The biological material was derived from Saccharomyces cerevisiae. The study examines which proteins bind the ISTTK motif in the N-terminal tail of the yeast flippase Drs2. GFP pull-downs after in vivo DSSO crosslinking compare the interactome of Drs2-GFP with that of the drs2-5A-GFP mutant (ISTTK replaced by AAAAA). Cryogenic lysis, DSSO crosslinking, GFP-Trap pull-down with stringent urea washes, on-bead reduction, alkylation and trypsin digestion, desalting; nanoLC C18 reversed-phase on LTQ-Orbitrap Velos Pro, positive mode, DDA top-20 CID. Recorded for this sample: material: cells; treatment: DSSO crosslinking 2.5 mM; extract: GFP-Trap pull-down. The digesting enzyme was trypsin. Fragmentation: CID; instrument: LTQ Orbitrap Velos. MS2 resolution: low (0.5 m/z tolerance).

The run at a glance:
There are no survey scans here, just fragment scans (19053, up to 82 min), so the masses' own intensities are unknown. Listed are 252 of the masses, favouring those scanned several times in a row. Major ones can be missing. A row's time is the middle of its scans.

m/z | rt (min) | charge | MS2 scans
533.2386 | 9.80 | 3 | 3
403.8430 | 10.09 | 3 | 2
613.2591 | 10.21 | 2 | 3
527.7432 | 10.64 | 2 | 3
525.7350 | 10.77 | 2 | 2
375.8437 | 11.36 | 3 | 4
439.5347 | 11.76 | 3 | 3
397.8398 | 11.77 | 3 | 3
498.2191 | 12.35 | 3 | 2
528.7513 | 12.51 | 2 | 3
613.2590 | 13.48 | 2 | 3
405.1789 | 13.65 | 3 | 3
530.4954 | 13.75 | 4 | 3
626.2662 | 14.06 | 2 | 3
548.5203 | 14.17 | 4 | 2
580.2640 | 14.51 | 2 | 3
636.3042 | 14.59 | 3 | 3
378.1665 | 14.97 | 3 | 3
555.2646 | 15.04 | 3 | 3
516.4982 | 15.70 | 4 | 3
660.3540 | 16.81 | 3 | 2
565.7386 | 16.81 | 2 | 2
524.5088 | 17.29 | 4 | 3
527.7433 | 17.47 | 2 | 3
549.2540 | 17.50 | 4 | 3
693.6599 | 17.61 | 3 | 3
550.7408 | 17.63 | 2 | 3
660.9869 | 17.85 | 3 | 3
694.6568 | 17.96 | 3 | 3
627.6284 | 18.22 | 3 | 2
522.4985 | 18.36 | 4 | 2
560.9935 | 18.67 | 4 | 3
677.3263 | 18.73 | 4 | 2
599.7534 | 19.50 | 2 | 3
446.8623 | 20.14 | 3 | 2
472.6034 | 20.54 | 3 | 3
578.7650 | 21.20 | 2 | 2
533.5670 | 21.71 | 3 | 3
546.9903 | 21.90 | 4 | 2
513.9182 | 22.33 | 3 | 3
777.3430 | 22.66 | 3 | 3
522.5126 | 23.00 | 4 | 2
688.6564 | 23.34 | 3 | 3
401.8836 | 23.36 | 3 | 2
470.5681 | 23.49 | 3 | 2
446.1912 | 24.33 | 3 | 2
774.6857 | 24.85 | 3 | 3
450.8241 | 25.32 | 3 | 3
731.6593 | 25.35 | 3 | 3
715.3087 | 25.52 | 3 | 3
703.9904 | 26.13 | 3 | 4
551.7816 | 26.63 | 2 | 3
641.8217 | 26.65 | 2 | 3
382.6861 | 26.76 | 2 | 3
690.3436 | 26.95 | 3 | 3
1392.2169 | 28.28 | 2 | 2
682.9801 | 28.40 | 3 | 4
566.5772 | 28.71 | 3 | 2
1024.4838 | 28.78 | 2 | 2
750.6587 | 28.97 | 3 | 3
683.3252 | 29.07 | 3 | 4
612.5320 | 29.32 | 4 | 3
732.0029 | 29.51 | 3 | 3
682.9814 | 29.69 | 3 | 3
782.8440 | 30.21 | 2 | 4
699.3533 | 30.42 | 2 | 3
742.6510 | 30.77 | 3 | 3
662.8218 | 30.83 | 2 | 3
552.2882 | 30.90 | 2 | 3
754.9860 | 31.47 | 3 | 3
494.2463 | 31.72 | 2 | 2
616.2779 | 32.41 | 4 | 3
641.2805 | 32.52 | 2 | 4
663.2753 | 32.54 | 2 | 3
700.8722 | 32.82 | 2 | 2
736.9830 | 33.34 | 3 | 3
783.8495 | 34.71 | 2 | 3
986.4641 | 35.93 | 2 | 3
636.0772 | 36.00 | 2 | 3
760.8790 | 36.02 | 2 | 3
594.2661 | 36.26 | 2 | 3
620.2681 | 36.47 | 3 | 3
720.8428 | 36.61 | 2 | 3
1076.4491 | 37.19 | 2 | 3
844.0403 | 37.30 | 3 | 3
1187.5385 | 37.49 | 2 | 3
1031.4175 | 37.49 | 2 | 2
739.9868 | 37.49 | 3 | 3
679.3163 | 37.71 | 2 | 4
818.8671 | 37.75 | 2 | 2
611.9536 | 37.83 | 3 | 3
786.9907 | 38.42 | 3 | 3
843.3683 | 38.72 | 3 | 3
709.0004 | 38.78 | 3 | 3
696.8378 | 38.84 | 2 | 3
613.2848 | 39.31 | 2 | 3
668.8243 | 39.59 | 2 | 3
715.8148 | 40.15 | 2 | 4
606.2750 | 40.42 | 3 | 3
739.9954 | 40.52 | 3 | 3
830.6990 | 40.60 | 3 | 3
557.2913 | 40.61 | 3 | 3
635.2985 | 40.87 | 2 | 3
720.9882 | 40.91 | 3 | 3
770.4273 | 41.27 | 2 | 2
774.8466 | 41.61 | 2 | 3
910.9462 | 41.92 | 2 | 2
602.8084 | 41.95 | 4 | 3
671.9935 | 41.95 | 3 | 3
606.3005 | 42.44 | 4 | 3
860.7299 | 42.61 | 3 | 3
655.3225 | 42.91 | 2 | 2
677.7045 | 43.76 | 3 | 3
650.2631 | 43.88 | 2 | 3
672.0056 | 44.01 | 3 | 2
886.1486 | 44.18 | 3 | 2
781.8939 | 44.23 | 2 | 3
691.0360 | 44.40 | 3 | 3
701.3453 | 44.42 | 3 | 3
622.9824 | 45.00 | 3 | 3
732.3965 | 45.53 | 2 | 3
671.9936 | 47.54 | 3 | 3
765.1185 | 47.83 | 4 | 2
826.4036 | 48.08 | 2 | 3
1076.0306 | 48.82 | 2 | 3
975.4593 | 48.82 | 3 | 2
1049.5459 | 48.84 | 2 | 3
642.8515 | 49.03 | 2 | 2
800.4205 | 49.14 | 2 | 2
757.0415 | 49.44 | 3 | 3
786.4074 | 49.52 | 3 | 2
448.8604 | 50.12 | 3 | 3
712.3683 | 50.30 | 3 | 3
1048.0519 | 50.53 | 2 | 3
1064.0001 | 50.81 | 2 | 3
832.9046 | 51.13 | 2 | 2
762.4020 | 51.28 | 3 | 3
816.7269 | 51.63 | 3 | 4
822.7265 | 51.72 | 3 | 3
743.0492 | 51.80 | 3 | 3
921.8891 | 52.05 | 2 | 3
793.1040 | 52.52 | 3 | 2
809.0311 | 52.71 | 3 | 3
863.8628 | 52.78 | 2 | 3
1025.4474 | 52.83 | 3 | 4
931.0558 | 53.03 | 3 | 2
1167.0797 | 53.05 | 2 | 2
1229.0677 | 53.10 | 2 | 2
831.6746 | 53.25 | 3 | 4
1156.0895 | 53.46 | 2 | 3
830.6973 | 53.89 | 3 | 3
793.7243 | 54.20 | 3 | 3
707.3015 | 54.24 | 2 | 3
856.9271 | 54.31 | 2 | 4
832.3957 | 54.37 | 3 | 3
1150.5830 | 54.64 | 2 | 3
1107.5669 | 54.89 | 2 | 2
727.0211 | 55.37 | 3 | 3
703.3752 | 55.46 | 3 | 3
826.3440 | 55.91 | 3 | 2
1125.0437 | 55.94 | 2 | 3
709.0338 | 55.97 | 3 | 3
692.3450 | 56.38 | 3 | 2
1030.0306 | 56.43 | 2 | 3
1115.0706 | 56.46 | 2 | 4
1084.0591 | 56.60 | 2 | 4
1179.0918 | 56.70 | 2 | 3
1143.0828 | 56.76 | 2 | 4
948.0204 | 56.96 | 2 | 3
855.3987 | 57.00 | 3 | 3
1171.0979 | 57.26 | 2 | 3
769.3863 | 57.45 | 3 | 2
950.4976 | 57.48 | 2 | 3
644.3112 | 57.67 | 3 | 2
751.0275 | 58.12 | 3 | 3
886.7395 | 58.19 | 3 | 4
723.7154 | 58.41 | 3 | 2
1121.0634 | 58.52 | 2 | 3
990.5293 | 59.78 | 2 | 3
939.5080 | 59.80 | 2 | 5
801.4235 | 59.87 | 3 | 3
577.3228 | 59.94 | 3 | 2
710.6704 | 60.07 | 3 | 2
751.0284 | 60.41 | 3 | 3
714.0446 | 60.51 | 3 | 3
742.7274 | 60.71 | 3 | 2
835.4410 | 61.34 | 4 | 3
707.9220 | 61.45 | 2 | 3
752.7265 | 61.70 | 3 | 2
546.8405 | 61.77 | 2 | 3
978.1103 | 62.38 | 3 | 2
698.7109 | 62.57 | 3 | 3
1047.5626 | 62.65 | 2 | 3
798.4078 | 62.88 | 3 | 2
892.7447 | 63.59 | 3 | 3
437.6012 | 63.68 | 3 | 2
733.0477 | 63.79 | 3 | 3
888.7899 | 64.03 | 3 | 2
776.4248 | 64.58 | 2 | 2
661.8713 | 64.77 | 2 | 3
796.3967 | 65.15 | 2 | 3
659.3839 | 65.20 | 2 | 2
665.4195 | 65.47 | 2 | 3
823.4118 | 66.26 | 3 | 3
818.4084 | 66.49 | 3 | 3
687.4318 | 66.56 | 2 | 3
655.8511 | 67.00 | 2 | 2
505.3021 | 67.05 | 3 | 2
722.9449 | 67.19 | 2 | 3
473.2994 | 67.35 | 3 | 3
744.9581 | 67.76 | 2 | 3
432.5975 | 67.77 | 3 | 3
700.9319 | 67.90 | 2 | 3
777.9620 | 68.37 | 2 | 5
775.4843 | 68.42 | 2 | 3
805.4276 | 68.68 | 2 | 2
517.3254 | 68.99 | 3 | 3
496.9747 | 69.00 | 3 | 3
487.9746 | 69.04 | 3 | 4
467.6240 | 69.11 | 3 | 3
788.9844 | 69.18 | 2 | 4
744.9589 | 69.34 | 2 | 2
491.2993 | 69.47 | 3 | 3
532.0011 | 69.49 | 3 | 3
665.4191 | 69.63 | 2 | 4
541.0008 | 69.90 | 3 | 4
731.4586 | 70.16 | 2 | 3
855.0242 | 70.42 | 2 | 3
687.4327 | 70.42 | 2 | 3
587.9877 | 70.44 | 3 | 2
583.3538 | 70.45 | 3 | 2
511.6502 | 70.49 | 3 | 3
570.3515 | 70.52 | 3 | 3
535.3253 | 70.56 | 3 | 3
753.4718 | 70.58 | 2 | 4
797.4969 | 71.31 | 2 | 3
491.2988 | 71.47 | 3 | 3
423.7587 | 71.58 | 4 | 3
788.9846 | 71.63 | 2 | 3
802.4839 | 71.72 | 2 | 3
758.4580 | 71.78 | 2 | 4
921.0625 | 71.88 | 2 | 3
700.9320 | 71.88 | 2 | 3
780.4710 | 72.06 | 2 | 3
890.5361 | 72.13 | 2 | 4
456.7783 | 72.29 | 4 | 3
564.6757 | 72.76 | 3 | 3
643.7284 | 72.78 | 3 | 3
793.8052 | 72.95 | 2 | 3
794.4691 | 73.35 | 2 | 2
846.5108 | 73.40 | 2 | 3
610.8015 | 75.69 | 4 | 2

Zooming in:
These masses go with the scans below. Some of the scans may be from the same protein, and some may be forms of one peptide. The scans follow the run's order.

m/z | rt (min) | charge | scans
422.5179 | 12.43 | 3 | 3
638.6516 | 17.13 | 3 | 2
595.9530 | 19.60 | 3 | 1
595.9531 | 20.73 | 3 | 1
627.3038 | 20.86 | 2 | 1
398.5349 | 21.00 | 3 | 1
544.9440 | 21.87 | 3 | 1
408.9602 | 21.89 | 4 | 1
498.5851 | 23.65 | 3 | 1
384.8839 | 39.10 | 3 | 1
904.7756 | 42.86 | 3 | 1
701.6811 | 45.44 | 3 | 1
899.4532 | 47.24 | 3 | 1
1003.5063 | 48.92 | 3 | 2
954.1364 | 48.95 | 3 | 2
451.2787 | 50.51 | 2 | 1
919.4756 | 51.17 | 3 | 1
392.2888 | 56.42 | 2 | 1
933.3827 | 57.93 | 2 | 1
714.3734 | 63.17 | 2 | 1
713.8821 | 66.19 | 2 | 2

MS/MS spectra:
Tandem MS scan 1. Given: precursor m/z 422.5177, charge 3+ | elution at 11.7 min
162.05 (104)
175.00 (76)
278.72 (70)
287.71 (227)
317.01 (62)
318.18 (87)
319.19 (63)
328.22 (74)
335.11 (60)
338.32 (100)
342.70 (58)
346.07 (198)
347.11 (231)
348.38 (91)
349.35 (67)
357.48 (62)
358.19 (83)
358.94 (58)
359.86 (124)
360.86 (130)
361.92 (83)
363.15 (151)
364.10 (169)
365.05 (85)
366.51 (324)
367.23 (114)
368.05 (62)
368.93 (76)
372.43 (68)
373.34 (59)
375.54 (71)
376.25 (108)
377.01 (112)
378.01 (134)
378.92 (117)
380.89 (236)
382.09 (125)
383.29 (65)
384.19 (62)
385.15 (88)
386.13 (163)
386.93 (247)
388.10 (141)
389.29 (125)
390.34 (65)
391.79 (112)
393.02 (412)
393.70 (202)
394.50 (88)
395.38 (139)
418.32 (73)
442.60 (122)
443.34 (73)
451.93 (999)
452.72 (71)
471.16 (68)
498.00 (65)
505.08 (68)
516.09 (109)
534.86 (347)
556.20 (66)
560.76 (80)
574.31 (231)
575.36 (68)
Annotated peaks: no assignments
Rank 1: unidentified

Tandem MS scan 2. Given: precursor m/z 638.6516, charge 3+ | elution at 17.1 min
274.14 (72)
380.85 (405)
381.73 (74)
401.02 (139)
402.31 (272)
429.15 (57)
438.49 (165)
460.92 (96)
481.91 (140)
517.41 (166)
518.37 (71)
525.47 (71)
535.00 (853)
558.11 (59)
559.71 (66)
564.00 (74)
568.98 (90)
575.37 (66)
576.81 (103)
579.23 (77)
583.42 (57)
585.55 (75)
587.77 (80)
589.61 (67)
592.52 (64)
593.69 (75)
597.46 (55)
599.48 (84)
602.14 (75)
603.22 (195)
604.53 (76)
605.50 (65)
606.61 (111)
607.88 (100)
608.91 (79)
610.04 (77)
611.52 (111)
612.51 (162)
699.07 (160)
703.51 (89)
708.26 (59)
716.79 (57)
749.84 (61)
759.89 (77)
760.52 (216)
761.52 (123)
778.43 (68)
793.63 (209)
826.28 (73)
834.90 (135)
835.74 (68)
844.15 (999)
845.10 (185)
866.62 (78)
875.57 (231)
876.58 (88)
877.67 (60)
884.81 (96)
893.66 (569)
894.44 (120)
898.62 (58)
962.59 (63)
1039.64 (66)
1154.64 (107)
Annotated peaks: y3 +VRK 402.31; y4 +D 517.41; y6 +SV 703.51; y7 +G 760.52; y7 2+ 380.85; y8 +N[Deamidated] 875.57; y8 2+ 438.49; y9 +S 962.59; y9 2+ 481.91; y10 2+ +S 525.47; y12 2+ +SS 612.51; y15 2+ +STS 749.84; y16 2+ +S 793.63; y17 2+ +T 844.15; y18 2+ +V 893.66; b6 604.53; b8 +SS 778.43; b11 +SSS 1039.64; b12 +N[Deamidated] 1154.64; b13 2+ +G 606.61; y5-NH3 599.48; y11 2+ or b12-H2O 2+ 568.98; b18 2+ or y18-H2O 2+ 884.81; y4 isotope 518.37; y7 isotope 761.52; y8 isotope 876.58
Rank 1: KVTSSTSSSSSN[Deamidated]GSVDVRK
Match confidence: 0.98
From: Carboxypeptidase Y-deficient protein 8 (PEP8, P40335)

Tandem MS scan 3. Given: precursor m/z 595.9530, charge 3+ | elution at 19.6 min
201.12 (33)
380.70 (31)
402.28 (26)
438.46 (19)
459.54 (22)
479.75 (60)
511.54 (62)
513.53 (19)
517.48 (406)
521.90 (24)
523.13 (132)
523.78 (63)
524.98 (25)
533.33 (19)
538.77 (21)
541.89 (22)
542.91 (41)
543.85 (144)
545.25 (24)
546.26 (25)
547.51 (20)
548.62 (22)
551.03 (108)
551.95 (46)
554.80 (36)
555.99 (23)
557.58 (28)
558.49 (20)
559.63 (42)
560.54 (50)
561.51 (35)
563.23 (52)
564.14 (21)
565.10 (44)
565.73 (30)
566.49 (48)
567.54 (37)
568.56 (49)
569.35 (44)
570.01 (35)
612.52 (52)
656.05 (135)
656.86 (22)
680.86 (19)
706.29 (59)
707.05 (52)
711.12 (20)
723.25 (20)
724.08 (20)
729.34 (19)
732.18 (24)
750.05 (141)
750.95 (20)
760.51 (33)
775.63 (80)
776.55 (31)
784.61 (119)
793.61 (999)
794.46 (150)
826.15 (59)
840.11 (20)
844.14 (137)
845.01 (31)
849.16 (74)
Compared with scan 2, the neutral mass is about 128.10 Da lighter. The peaks in common include scan 2's y3, y4, y7, y15 2+, y16 2+ and y17 2+.
Annotated peaks: y3 +VRK 402.28; y4 +D 517.48; y7 +GSV 760.51; y13 2+ 656.05; y14 2+ +T 706.29; y15 2+ +S 750.05; y16 2+ +S 793.61; y17 2+ +T 844.14; b2 +VT 201.12; b6 563.23; y16-H2O 2+ 784.61; b6-H2O 545.25; b6 isotope 564.14
Rank 1: VTSSTSSSSSN[Deamidated]GSVDVRK
Match confidence: 0.95
From: Carboxypeptidase Y-deficient protein 8 (PEP8, P40335)

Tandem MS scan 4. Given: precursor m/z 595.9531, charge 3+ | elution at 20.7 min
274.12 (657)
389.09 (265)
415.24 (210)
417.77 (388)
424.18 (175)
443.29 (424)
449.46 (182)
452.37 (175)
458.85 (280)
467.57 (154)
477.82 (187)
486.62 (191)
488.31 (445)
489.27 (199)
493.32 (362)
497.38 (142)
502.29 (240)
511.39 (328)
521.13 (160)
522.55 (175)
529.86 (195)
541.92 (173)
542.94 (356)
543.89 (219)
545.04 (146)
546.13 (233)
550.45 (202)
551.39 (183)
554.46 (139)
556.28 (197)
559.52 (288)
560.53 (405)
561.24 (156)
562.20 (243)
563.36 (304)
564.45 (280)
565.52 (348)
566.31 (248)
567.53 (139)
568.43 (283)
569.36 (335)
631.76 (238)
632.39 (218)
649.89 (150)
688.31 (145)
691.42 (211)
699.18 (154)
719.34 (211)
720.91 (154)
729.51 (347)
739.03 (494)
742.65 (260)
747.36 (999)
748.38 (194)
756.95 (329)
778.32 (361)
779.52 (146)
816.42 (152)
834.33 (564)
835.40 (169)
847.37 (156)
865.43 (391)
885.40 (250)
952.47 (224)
Relative to scan 2, this peptide measures about 128.10 Da lighter. The peaks in common include scan 2's b8. Shifted by that mass: that scan's y3 to 274.12 (y2 here), y4 to 389.09 (y3 here), y7 to 632.39 (y6 here), y8 to 747.36 (y7 here), y9 to 834.33 (y8 here).
Annotated peaks: y2 +VR 274.12; y3 +D 389.09; y4 +V 488.31; y6 +GS 632.39; y7 +N[Deamidated] 747.36; y8 +S 834.33; y8 2+ 417.77; y15 2+ 729.51; b7 691.42; b8 +S 778.32; b9 +S 865.43; b10 +S 952.47; b14 2+ 649.89; b15 2+ +V 699.18; b16 2+ +D 756.95; y4 isotope 489.27; y7 isotope 748.38; b8 isotope 779.52; y8 isotope 835.40
Rank 1: KVTSSTSSSSSN[Deamidated]GSVDVR
Match confidence: 0.99
From: Carboxypeptidase Y-deficient protein 8 (PEP8, P40335)

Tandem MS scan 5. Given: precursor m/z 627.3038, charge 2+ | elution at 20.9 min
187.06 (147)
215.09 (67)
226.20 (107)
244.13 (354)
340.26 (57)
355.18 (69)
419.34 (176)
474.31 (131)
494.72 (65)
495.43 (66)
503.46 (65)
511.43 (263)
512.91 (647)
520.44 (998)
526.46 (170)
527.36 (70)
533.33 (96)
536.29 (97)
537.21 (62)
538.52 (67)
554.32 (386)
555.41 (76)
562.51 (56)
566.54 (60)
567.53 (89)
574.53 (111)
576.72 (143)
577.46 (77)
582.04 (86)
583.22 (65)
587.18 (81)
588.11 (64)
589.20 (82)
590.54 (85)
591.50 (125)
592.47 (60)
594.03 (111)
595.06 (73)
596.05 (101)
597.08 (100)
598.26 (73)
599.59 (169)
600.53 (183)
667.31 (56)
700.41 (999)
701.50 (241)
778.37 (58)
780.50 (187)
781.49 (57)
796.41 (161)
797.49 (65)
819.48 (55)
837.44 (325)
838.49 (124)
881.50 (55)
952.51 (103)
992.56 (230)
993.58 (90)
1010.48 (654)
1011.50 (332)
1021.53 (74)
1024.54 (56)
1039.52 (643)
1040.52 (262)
Annotated peaks: y2 +PK 244.13; y4 +TE 474.31; y6 +PE 700.41; y7 +H 837.44; y7 2+ 419.34; y8 +D 952.51; y9 +S 1039.52; y9 2+ 520.44; b2 +TI 215.09; b5 +SDH 554.32; b7 +PE 780.50; b8 +T 881.50; b9 +E 1010.48; y2-H2O 226.20; y3-H2O 355.18; y7-H2O 819.48; y9-H2O 1021.53; y9-H2O 2+ 511.43; b5-H2O 536.29; b9-H2O 992.56; a2 187.06; b5 isotope 555.41; y6 isotope 701.50; b7 isotope 781.49; y7 isotope 838.49; b9-H2O isotope 993.58; b9 isotope 1011.50; y9 isotope 1040.52
Rank 1: TISDHPETEPK
Match confidence: 0.99
From: Alpha-glucosidase MAL32 (MAL32, P38158) (or a close relative)

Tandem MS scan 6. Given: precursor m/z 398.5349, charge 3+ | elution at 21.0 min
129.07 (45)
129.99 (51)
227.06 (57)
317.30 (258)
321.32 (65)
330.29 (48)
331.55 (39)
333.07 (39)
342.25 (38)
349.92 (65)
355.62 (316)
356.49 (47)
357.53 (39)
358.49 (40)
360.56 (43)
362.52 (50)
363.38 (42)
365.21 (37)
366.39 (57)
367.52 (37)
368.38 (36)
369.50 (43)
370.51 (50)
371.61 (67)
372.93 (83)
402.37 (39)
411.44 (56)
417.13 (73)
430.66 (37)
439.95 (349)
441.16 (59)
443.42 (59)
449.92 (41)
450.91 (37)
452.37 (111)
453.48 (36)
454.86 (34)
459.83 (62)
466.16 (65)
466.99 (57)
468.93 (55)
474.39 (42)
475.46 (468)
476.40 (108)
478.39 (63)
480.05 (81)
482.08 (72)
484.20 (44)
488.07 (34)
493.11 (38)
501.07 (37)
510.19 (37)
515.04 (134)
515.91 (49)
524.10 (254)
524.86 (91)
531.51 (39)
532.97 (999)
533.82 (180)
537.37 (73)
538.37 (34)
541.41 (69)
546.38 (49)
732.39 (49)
Annotated peaks: y4 480.05; y8 2+ 439.95; y9 2+ +A 475.46; y9 3+ 317.30; y10 2+ +D 532.97; y10 3+ 355.62; b4 372.93; b10-H2O 2+ 515.04
Rank 1: [Acetyl]-SDAGRKGFGEK
Match confidence: 0.99
From: 12 kDa heat shock protein (HSP12, P22943)

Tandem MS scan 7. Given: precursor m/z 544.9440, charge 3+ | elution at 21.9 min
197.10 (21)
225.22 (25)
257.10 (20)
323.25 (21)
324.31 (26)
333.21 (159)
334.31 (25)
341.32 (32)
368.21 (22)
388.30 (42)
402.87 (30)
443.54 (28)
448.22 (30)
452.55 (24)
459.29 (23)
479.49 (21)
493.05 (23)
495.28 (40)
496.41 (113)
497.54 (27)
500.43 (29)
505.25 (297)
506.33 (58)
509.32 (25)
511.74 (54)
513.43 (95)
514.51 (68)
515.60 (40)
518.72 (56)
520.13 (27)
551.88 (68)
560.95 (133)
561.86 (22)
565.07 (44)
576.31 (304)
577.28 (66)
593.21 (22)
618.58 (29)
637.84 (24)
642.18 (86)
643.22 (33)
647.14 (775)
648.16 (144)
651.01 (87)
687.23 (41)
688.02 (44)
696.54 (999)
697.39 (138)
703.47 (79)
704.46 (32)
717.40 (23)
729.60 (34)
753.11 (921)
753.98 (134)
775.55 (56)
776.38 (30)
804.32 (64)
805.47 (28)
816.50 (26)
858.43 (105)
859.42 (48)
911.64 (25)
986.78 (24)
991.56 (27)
Annotated peaks: y3 +ASR 333.21; y4 +D 448.22; y5 +G 505.25; y6 +A 576.31; y8 +KA 775.55; y8 2+ 388.30; y10 +SE 991.56; y11 2+ +E 560.95; y14 2+ +VGD 696.54; y15 2+ +L 753.11; b3 +KLV 341.32; b5 +GD 513.43; b8 +ESE 858.43; b13 2+ 651.01; b3-H2O 323.25; b5-H2O 495.28; b6 or b13-H2O 2+ 642.18; y7 or y13 2+ 647.14; y5 isotope 506.33; y6 isotope 577.28; y8 isotope 776.38; b8 isotope 859.42
Rank 1: KLVGDESEKAAGDASR
Match confidence: 0.99
From: 1,3-beta-glucan synthase component FKS1 (FKS1, P38631)

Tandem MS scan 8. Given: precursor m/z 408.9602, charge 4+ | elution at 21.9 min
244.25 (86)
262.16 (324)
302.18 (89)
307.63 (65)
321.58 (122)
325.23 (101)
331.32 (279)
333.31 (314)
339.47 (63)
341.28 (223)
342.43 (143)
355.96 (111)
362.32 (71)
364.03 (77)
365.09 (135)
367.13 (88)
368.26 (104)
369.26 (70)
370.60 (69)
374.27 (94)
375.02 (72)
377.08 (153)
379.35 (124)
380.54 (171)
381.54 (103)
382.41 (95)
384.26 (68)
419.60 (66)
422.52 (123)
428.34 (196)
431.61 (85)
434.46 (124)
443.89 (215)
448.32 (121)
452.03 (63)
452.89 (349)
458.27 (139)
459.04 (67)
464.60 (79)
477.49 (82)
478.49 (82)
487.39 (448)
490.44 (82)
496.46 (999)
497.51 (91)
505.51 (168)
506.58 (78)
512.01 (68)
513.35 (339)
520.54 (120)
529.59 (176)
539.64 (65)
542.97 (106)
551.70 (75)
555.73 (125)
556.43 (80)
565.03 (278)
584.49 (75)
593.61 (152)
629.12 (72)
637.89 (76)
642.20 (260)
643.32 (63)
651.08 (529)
Same neutral mass as scan 7, at another charge and at about the same time. Shared peaks include scan 7's b3, b5, b13 2+, y3 and y4.
Annotated peaks: y2 +SR 262.16; y3 +A 333.31; y4 +D 448.32; y9 2+ 452.89; y10 2+ +S 496.46; b3 +KLV 341.28; b5 +GD 513.35; b10 2+ 529.59; b11 2+ +A 565.03; b12 2+ +G 593.61; b13 2+ +D 651.08
Rank 1: KLVGDESEKAAGDASR
Match confidence: 0.99
From: 1,3-beta-glucan synthase component FKS1 (FKS1, P38631)

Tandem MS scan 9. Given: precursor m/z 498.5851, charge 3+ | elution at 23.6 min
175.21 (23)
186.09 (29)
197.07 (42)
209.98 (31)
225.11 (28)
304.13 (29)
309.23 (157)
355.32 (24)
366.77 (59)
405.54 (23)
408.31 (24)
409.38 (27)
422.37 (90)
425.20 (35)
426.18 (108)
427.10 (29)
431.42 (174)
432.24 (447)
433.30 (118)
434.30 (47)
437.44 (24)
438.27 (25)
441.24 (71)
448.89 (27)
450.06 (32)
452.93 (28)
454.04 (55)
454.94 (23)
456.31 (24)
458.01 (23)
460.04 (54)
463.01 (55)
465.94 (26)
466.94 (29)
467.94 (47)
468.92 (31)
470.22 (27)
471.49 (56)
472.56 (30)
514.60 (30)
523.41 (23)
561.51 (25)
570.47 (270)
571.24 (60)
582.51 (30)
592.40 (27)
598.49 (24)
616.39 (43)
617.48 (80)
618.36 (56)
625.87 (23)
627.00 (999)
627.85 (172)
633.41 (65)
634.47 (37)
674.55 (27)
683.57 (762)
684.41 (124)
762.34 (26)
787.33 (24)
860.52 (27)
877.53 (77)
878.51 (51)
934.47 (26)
Annotated peaks: y1 +R 175.21; y3 +PC[Carbamidomethyl] 432.24; y5 +GK 617.48; y5 2+ 309.23; y6 2+ +D 366.77; y7 2+ +E 431.42; y9 2+ +YD 570.47; y10 2+ +I 627.00; y11 2+ +I 683.57; b3 +KII 355.32; b5 +YD 633.41; b6 +E 762.34; b7 +D 877.53; b8 +G 934.47; y7-H2O 2+ 422.37; y3 isotope 433.30; b7 isotope 878.51
Rank 1: KIIYDEDGKPC[Carbamidomethyl]R
Match confidence: 0.99
From: Mitochondrial FAD-linked sulfhydryl oxidase ERV1 (ERV1, P27882)

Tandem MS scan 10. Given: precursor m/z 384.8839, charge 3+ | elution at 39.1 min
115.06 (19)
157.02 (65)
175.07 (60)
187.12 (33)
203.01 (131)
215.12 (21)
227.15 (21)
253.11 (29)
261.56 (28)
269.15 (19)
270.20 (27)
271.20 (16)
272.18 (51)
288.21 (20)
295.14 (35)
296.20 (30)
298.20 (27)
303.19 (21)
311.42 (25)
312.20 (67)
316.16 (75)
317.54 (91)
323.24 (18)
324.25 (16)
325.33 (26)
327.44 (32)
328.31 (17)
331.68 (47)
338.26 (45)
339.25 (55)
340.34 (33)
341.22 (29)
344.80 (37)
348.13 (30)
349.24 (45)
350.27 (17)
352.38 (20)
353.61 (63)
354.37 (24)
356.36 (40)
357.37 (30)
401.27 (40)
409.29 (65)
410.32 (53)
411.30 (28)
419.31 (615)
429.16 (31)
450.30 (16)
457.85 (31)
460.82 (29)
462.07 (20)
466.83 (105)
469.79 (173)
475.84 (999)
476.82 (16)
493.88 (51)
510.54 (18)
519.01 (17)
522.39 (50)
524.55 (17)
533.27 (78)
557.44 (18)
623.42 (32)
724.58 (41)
Annotated peaks: y2 +PR 272.18; y3 +H 409.29; y4 +I 522.39; y5 +T 623.42; y7 2+ +LT 419.31; y8 2+ +I 475.84; y8 3+ 317.54; b2 +SD 203.01; b4 +IL 429.16; y8-H2O 2+ 466.83
Rank 1: SDILTTIHPR
Match confidence: 0.99
From: Protein ECM30 (ECM30, Q06673)

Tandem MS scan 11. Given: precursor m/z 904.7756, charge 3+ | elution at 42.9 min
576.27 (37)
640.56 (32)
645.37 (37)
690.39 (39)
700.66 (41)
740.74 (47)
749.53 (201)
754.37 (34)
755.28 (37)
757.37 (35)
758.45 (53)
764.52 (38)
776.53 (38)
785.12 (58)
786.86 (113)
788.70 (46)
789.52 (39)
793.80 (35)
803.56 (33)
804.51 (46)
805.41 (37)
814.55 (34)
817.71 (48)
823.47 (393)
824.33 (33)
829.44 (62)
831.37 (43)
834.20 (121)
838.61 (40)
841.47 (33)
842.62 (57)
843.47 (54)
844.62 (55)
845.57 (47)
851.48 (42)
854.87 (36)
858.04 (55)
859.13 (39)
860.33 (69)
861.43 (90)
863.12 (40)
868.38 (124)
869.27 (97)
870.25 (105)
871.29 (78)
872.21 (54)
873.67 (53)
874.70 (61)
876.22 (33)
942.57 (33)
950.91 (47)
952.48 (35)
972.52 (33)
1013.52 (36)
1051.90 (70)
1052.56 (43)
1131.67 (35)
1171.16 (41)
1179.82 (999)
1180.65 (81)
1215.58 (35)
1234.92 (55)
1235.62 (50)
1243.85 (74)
Annotated peaks: y9 1013.52; y22 2+ 1179.82; y22 3+ 786.86; y14 2+ or b14 2+ 749.53; y24-H2O 3+ or y24-NH3 3+ 861.43
Rank 1: IIQPSASDQQFPGKSDGYEYTVGPK
Match confidence: 0.90
From: Trafficking protein particle complex subunit 31 (TRS31, Q03337)

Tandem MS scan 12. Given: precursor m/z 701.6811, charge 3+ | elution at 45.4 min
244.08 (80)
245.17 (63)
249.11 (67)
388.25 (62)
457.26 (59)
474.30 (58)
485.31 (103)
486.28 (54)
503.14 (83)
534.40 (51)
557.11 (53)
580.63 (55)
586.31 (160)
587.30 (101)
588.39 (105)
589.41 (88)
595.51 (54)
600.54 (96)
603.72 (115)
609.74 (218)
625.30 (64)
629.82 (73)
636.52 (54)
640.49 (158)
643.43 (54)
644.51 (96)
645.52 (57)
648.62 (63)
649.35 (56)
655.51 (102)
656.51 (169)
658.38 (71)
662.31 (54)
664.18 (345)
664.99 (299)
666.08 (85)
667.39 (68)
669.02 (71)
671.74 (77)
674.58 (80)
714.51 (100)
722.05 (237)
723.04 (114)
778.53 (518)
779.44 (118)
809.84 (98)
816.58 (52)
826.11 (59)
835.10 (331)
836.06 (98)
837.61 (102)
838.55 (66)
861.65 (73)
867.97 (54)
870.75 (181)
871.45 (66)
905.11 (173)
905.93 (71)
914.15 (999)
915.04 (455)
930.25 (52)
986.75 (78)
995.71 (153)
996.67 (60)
Annotated peaks: y3 +GRR 388.25; y4 +N[Deamidated] 503.14; y12 2+ 722.05; y13 2+ +I 778.53; y14 2+ +L 835.10; y15 2+ +A 870.75; y16 2+ +S 914.15; y16 3+ 609.74; y17 2+ +Y 995.71; y4-H2O 485.31; y11-H2O 2+ 655.51; y16-H2O 2+ 905.11; b6-H2O 643.43; a2 249.11; y11 2+ or y17 3+ 664.18
Rank 1: IYSALIDGHC[Carbamidomethyl]EILDN[Deamidated]GRR
Match confidence: 0.95
From: 1,3-beta-glucan synthase component FKS1 (FKS1, P38631)

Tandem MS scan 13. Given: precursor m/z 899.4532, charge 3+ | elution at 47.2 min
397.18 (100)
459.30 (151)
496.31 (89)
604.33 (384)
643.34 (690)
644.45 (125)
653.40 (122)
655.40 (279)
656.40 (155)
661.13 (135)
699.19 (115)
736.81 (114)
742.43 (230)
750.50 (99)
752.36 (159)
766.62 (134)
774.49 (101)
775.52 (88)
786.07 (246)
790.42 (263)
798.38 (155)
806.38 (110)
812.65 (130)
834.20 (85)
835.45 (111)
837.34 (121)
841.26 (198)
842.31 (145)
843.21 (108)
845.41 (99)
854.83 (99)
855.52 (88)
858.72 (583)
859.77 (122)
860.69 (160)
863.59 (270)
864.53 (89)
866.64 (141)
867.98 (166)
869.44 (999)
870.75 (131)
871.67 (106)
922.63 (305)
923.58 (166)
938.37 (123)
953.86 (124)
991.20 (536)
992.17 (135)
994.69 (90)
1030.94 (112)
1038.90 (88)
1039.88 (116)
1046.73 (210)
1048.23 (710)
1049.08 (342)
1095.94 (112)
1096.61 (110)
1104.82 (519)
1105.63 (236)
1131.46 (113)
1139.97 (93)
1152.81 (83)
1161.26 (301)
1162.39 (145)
Annotated peaks: y6 604.33; y8 +AD 790.42; y11 +PED 1131.46; y14 2+ +LVR 750.50; y15 2+ +A 786.07; y17 2+ +C[Carbamidomethyl]I 922.63; y18 2+ +H 991.20; y19 2+ +N 1048.23; y20 2+ +L 1104.82; y21 2+ +L 1161.26; b12 2+ 655.40; b19 2+ 1046.73; y23 3+ or b24 3+ 841.26
Rank 1: SSSILLNHC[Carbamidomethyl]IALVRPEDADASSPSR with an M+1 precursor
Match confidence: 0.95
From: Protein ECM30 (ECM30, Q06673)

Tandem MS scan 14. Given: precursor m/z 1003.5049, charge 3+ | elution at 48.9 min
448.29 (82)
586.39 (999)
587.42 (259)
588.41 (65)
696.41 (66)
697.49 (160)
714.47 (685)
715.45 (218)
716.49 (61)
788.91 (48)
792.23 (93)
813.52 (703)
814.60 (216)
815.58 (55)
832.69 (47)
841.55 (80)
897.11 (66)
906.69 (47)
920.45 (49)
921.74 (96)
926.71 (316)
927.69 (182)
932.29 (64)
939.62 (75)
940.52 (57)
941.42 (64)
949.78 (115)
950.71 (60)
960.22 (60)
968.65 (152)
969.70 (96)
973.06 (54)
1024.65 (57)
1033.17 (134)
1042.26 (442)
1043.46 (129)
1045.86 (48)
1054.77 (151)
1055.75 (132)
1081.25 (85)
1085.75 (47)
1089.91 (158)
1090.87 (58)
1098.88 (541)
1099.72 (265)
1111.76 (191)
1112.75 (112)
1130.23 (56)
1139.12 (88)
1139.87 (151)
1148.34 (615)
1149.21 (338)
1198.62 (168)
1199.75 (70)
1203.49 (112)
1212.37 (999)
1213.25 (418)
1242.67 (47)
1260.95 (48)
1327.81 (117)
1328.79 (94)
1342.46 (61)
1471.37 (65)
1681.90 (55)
Annotated peaks: no assignments
Rank 1: unassigned

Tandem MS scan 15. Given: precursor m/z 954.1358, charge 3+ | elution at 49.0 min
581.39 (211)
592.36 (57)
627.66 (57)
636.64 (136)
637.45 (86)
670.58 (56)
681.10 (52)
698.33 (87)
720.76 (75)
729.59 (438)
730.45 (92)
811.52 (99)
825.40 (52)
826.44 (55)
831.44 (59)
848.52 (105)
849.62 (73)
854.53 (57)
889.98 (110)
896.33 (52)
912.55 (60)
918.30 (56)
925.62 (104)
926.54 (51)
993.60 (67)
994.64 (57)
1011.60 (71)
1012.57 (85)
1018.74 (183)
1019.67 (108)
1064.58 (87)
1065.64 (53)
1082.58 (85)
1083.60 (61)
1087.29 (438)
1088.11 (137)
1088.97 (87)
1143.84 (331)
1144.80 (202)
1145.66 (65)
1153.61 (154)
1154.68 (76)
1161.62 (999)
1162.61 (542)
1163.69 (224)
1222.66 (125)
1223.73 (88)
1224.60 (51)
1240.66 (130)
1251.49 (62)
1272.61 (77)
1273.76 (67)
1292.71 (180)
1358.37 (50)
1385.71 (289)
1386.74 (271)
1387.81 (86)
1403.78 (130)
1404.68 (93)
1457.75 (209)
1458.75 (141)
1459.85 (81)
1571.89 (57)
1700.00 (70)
Annotated peaks: y5 592.36; y7 +QQ 848.52; y9 +TD 1064.58; y10 +P 1161.62; y10 2+ 581.39; y12 2+ +AQ 681.10; y13 +P 1457.75; y13 2+ 729.59; y15 2+ +SY 854.53; y17 2+ +AA 925.62; y19 2+ +SV 1018.74; y20 2+ +H 1087.29; y21 2+ +L 1143.84; b7 825.40; b8 +S 912.55; b9 +V 1011.60; b10 +A 1082.58; b11 +A 1153.61; b12 +S 1240.66; b13 +Y 1403.78; b15 +PA 1571.89; b16 +Q 1700.00; y7-NH3 831.44; y11-NH3 1272.61; b9-H2O 993.60; b12-H2O 1222.66; b13-H2O 1385.71; y16 2+ or b17-H2O 2+ 889.98; y7 isotope 849.62; y9 isotope 1065.64; b10 isotope 1083.60; b11 isotope 1154.68; y10 isotope 1162.61; b12-H2O isotope 1223.73; y11-NH3 isotope 1273.76; b13-H2O isotope 1386.74; b13 isotope 1404.68; y13 isotope 1458.75
Rank 1: SSWTLLHSVAASYPAQPTDQQKGEMK
Match confidence: 0.99
From: Mitochondrial FAD-linked sulfhydryl oxidase ERV1 (ERV1, P27882)

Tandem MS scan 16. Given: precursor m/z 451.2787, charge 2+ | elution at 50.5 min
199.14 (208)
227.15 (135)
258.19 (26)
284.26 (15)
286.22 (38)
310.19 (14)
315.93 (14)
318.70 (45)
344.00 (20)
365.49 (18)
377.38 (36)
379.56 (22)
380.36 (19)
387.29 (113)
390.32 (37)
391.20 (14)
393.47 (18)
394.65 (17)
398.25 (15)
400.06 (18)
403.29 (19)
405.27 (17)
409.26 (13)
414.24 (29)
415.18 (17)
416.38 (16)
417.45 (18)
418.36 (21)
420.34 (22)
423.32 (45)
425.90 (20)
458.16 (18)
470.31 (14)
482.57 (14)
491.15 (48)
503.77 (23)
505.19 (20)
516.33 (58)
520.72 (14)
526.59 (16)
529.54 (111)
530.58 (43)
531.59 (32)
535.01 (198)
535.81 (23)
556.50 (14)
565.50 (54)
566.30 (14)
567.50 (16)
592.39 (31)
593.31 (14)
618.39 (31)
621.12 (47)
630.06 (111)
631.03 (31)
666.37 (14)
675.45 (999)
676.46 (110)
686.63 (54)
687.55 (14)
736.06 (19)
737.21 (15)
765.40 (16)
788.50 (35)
Annotated peaks: no assignments
Rank 1: no reliable match

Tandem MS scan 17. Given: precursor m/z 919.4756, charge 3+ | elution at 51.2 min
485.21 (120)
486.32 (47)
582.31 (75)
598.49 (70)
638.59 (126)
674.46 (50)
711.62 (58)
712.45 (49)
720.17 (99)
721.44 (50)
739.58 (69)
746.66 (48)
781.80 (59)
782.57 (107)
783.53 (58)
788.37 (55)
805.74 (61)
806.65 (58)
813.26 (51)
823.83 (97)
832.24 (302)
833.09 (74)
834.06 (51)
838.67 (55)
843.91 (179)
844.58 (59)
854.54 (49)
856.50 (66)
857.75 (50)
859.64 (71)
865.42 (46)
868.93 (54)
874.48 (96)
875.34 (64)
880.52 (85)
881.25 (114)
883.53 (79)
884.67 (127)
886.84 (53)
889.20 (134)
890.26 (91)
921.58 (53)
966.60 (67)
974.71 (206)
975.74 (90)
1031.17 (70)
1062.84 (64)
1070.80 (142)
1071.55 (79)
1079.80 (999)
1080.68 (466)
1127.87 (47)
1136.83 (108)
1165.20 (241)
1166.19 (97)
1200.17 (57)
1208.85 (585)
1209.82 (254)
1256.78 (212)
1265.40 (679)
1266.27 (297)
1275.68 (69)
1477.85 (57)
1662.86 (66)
Annotated peaks: y4 598.49; y6 +AL 782.57; y10 1275.68; y10 2+ 638.59; y12 +SD 1477.85; y12 2+ 739.58; y14 +GK 1662.86; y14 2+ 832.24; y15 2+ +D 889.20; y17 2+ +LG 974.71; y18 2+ +I 1031.17; y19 2+ +P 1079.80; y19 3+ 720.17; y21 2+ +GN 1165.20; y22 2+ +S 1208.85; y23 2+ +L 1265.40; y23 3+ 843.91; b6-NH3 582.31; y3 or b5 485.21; y15-H2O 2+ or y24-H2O 3+ 880.52; y20 2+ or b22 2+ 1136.83; y6 isotope 783.53
Rank 1: VQLSGNPILGDGKSDNQNHALIFYR
Match confidence: 0.99
From: 1,3-beta-glucan synthase component FKS1 (FKS1, P38631) (or a close relative)

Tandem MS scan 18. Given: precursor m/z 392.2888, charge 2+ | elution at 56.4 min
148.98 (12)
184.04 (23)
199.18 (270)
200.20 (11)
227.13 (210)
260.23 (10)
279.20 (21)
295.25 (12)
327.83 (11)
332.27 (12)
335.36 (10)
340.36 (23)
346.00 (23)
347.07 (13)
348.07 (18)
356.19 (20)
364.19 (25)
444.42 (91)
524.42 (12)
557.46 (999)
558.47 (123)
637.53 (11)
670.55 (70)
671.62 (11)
Annotated peaks: y2 +LK 260.23; y4 +AI 444.42; y5 +L 557.46; y5 2+ 279.20; y6 +L 670.55; b2 +LL 227.13; b3 +L 340.36; b5 +AI 524.42; b6 +L 637.53; a2 199.18; y5 isotope 558.47; y6 isotope 671.62
Rank 1: LLLAILK
Match confidence: 0.50
Next best: LILAILK (0.50)
I/L variants: identical fragment masses.
From: Acetyl-CoA carboxylase (ACC1, Q00955) (or a close relative)

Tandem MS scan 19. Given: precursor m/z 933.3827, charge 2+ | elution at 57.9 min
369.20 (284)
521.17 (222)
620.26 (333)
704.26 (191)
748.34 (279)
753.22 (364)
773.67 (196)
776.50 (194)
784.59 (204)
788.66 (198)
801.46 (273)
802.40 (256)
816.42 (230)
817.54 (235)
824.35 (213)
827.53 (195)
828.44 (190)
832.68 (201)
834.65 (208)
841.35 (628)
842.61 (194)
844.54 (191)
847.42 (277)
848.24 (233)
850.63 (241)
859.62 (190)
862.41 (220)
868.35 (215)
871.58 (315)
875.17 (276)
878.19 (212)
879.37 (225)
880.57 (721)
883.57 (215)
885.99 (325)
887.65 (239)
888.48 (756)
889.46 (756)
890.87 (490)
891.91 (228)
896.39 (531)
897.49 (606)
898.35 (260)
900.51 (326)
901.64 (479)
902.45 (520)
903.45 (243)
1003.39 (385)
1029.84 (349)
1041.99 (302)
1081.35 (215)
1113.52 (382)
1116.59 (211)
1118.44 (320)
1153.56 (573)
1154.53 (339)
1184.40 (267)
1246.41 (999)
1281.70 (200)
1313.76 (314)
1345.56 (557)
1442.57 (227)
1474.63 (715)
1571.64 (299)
Annotated peaks: y6 753.22; y8 +SY 1003.39; y9 +D 1118.44; y11 +GA 1246.41; y12 +V 1345.56; y13 +E 1474.63; b4 521.17; b5 +V 620.26; b7 +GA 748.34; b10 +DSY 1113.52; b11 +A 1184.40; b13 +EE 1442.57; b14 +E 1571.64
Rank 1: DYIEVGADSYAEEEEF
Match confidence: 0.99
From: Tubulin alpha-1 chain (TUB1, P09733)

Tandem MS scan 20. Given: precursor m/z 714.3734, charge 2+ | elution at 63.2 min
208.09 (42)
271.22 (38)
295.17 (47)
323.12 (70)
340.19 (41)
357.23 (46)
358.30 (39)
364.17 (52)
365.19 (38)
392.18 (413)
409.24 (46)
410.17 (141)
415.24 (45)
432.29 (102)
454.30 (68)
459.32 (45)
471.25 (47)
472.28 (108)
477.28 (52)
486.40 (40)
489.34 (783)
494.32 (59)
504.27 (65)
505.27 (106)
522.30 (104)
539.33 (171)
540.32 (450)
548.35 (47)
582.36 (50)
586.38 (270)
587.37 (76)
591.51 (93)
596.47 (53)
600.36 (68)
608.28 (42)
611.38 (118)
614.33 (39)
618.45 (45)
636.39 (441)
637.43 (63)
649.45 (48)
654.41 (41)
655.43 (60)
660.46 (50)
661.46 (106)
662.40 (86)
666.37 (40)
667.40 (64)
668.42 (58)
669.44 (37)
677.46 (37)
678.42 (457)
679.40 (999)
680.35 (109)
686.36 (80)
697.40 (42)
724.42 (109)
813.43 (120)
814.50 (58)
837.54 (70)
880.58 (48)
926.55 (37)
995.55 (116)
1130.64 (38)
Annotated peaks: no assignments
Rank 1: no peptide assigned

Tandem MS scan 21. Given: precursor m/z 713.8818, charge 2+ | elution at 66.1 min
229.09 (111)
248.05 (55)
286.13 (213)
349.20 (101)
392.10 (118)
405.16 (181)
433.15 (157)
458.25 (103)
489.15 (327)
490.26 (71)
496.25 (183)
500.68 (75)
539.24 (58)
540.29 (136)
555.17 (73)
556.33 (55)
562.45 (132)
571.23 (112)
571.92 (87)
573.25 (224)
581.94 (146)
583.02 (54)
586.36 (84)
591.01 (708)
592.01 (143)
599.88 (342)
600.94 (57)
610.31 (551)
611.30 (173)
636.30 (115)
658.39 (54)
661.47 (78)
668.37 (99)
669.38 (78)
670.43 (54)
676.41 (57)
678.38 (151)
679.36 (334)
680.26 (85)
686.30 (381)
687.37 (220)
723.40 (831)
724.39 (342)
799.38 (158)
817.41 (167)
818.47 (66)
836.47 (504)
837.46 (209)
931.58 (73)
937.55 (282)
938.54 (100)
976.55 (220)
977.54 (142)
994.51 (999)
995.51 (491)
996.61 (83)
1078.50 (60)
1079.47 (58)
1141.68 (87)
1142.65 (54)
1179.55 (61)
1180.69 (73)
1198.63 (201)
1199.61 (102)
Annotated peaks: y2 +TK 248.05; y3 +T 349.20; y4 +F 496.25; y5 +N 610.31; y6 +L 723.40; y7 +I 836.47; y8 +T 937.55; y9 +G 994.51; y10 +F 1141.68; y10 2+ 571.23; y11 +G 1198.63; y11 2+ 599.88; b2 +DL 229.09; b3 +G 286.13; b4 +F 433.15; b5 +G 490.26; b8 +TIL 817.41; b9 +N 931.58; b10 +F 1078.50; b11 +T 1179.55; y9-H2O 976.55; y10-H2O 2+ 562.45; y11-H2O 1180.69; b6-H2O 573.25; b7-H2O 686.30; b8-H2O 799.38; a4 405.16; a7 676.41; y5 isotope 611.30; b7-H2O isotope 687.37; y6 isotope 724.39; y7 isotope 837.46; y8 isotope 938.54; y9 isotope 995.51; y10 isotope 1142.65; y11 isotope 1199.61
Rank 1: DLGFGTILNFTTK
Match confidence: 0.99
From: 1,3-beta-glucan synthase component FKS1 (FKS1, P38631) (or a close relative)

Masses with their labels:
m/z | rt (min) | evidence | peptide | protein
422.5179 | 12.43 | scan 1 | unknown | -
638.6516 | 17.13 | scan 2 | KVTSSTSSSSSN[Deamidated]GSVDVRK | PEP8
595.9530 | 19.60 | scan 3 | VTSSTSSSSSN[Deamidated]GSVDVRK | PEP8
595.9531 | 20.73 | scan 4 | KVTSSTSSSSSN[Deamidated]GSVDVR | PEP8
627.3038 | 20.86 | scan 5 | TISDHPETEPK | MAL32 (or a close relative)
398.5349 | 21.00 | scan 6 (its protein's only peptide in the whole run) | [Acetyl]-SDAGRKGFGEK | HSP12 (rests on one peptide)
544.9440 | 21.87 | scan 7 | KLVGDESEKAAGDASR | FKS1
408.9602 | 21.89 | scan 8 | KLVGDESEKAAGDASR | FKS1
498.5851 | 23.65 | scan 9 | KIIYDEDGKPC[Carbamidomethyl]R | ERV1
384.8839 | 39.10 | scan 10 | SDILTTIHPR | ECM30
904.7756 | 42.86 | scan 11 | IIQPSASDQQFPGKSDGYEYTVGPK | TRS31
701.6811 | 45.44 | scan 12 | IYSALIDGHC[Carbamidomethyl]EILDN[Deamidated]GRR | FKS1
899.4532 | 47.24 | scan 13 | SSSILLNHC[Carbamidomethyl]IALVRPEDADASSPSR with an M+1 precursor | ECM30
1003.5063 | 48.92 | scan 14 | unknown | -
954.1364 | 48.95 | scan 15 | SSWTLLHSVAASYPAQPTDQQKGEMK | ERV1
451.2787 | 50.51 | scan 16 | unknown | -
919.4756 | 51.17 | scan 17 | VQLSGNPILGDGKSDNQNHALIFYR | FKS1 (or a close relative)
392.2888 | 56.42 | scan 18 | LLLAILK (I or L uncertain) | ACC1 (or a close relative)
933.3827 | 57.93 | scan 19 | DYIEVGADSYAEEEEF | TUB1
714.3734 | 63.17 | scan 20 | unknown | -
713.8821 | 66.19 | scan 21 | DLGFGTILNFTTK | FKS1 (or a close relative)

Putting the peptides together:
- Scans 2, 3 and 4: 3 peptides of Carboxypeptidase Y-deficient protein 8 (PEP8, P40335). These scans cover residues 93-111 of its 379 residues.
- Scans 7, 8, 12, 17 and 21: 4 peptides of 1,3-beta-glucan synthase component FKS1 (FKS1, P38631). These scans cover residues 1047-1064, 1070-1094, 1249-1261 and 1539-1554 of its 1876 residues. 2 of the peptides could also come from a close relative.
- Scans 9 and 15: 2 peptides of Mitochondrial FAD-linked sulfhydryl oxidase ERV1 (ERV1, P27882). These scans cover residues 20-31 and 93-118 of its 189 residues.
- Scans 10 and 13: 2 peptides of Protein ECM30 (ECM30, Q06673). These scans cover residues 8-32 and 957-966 of its 1274 residues.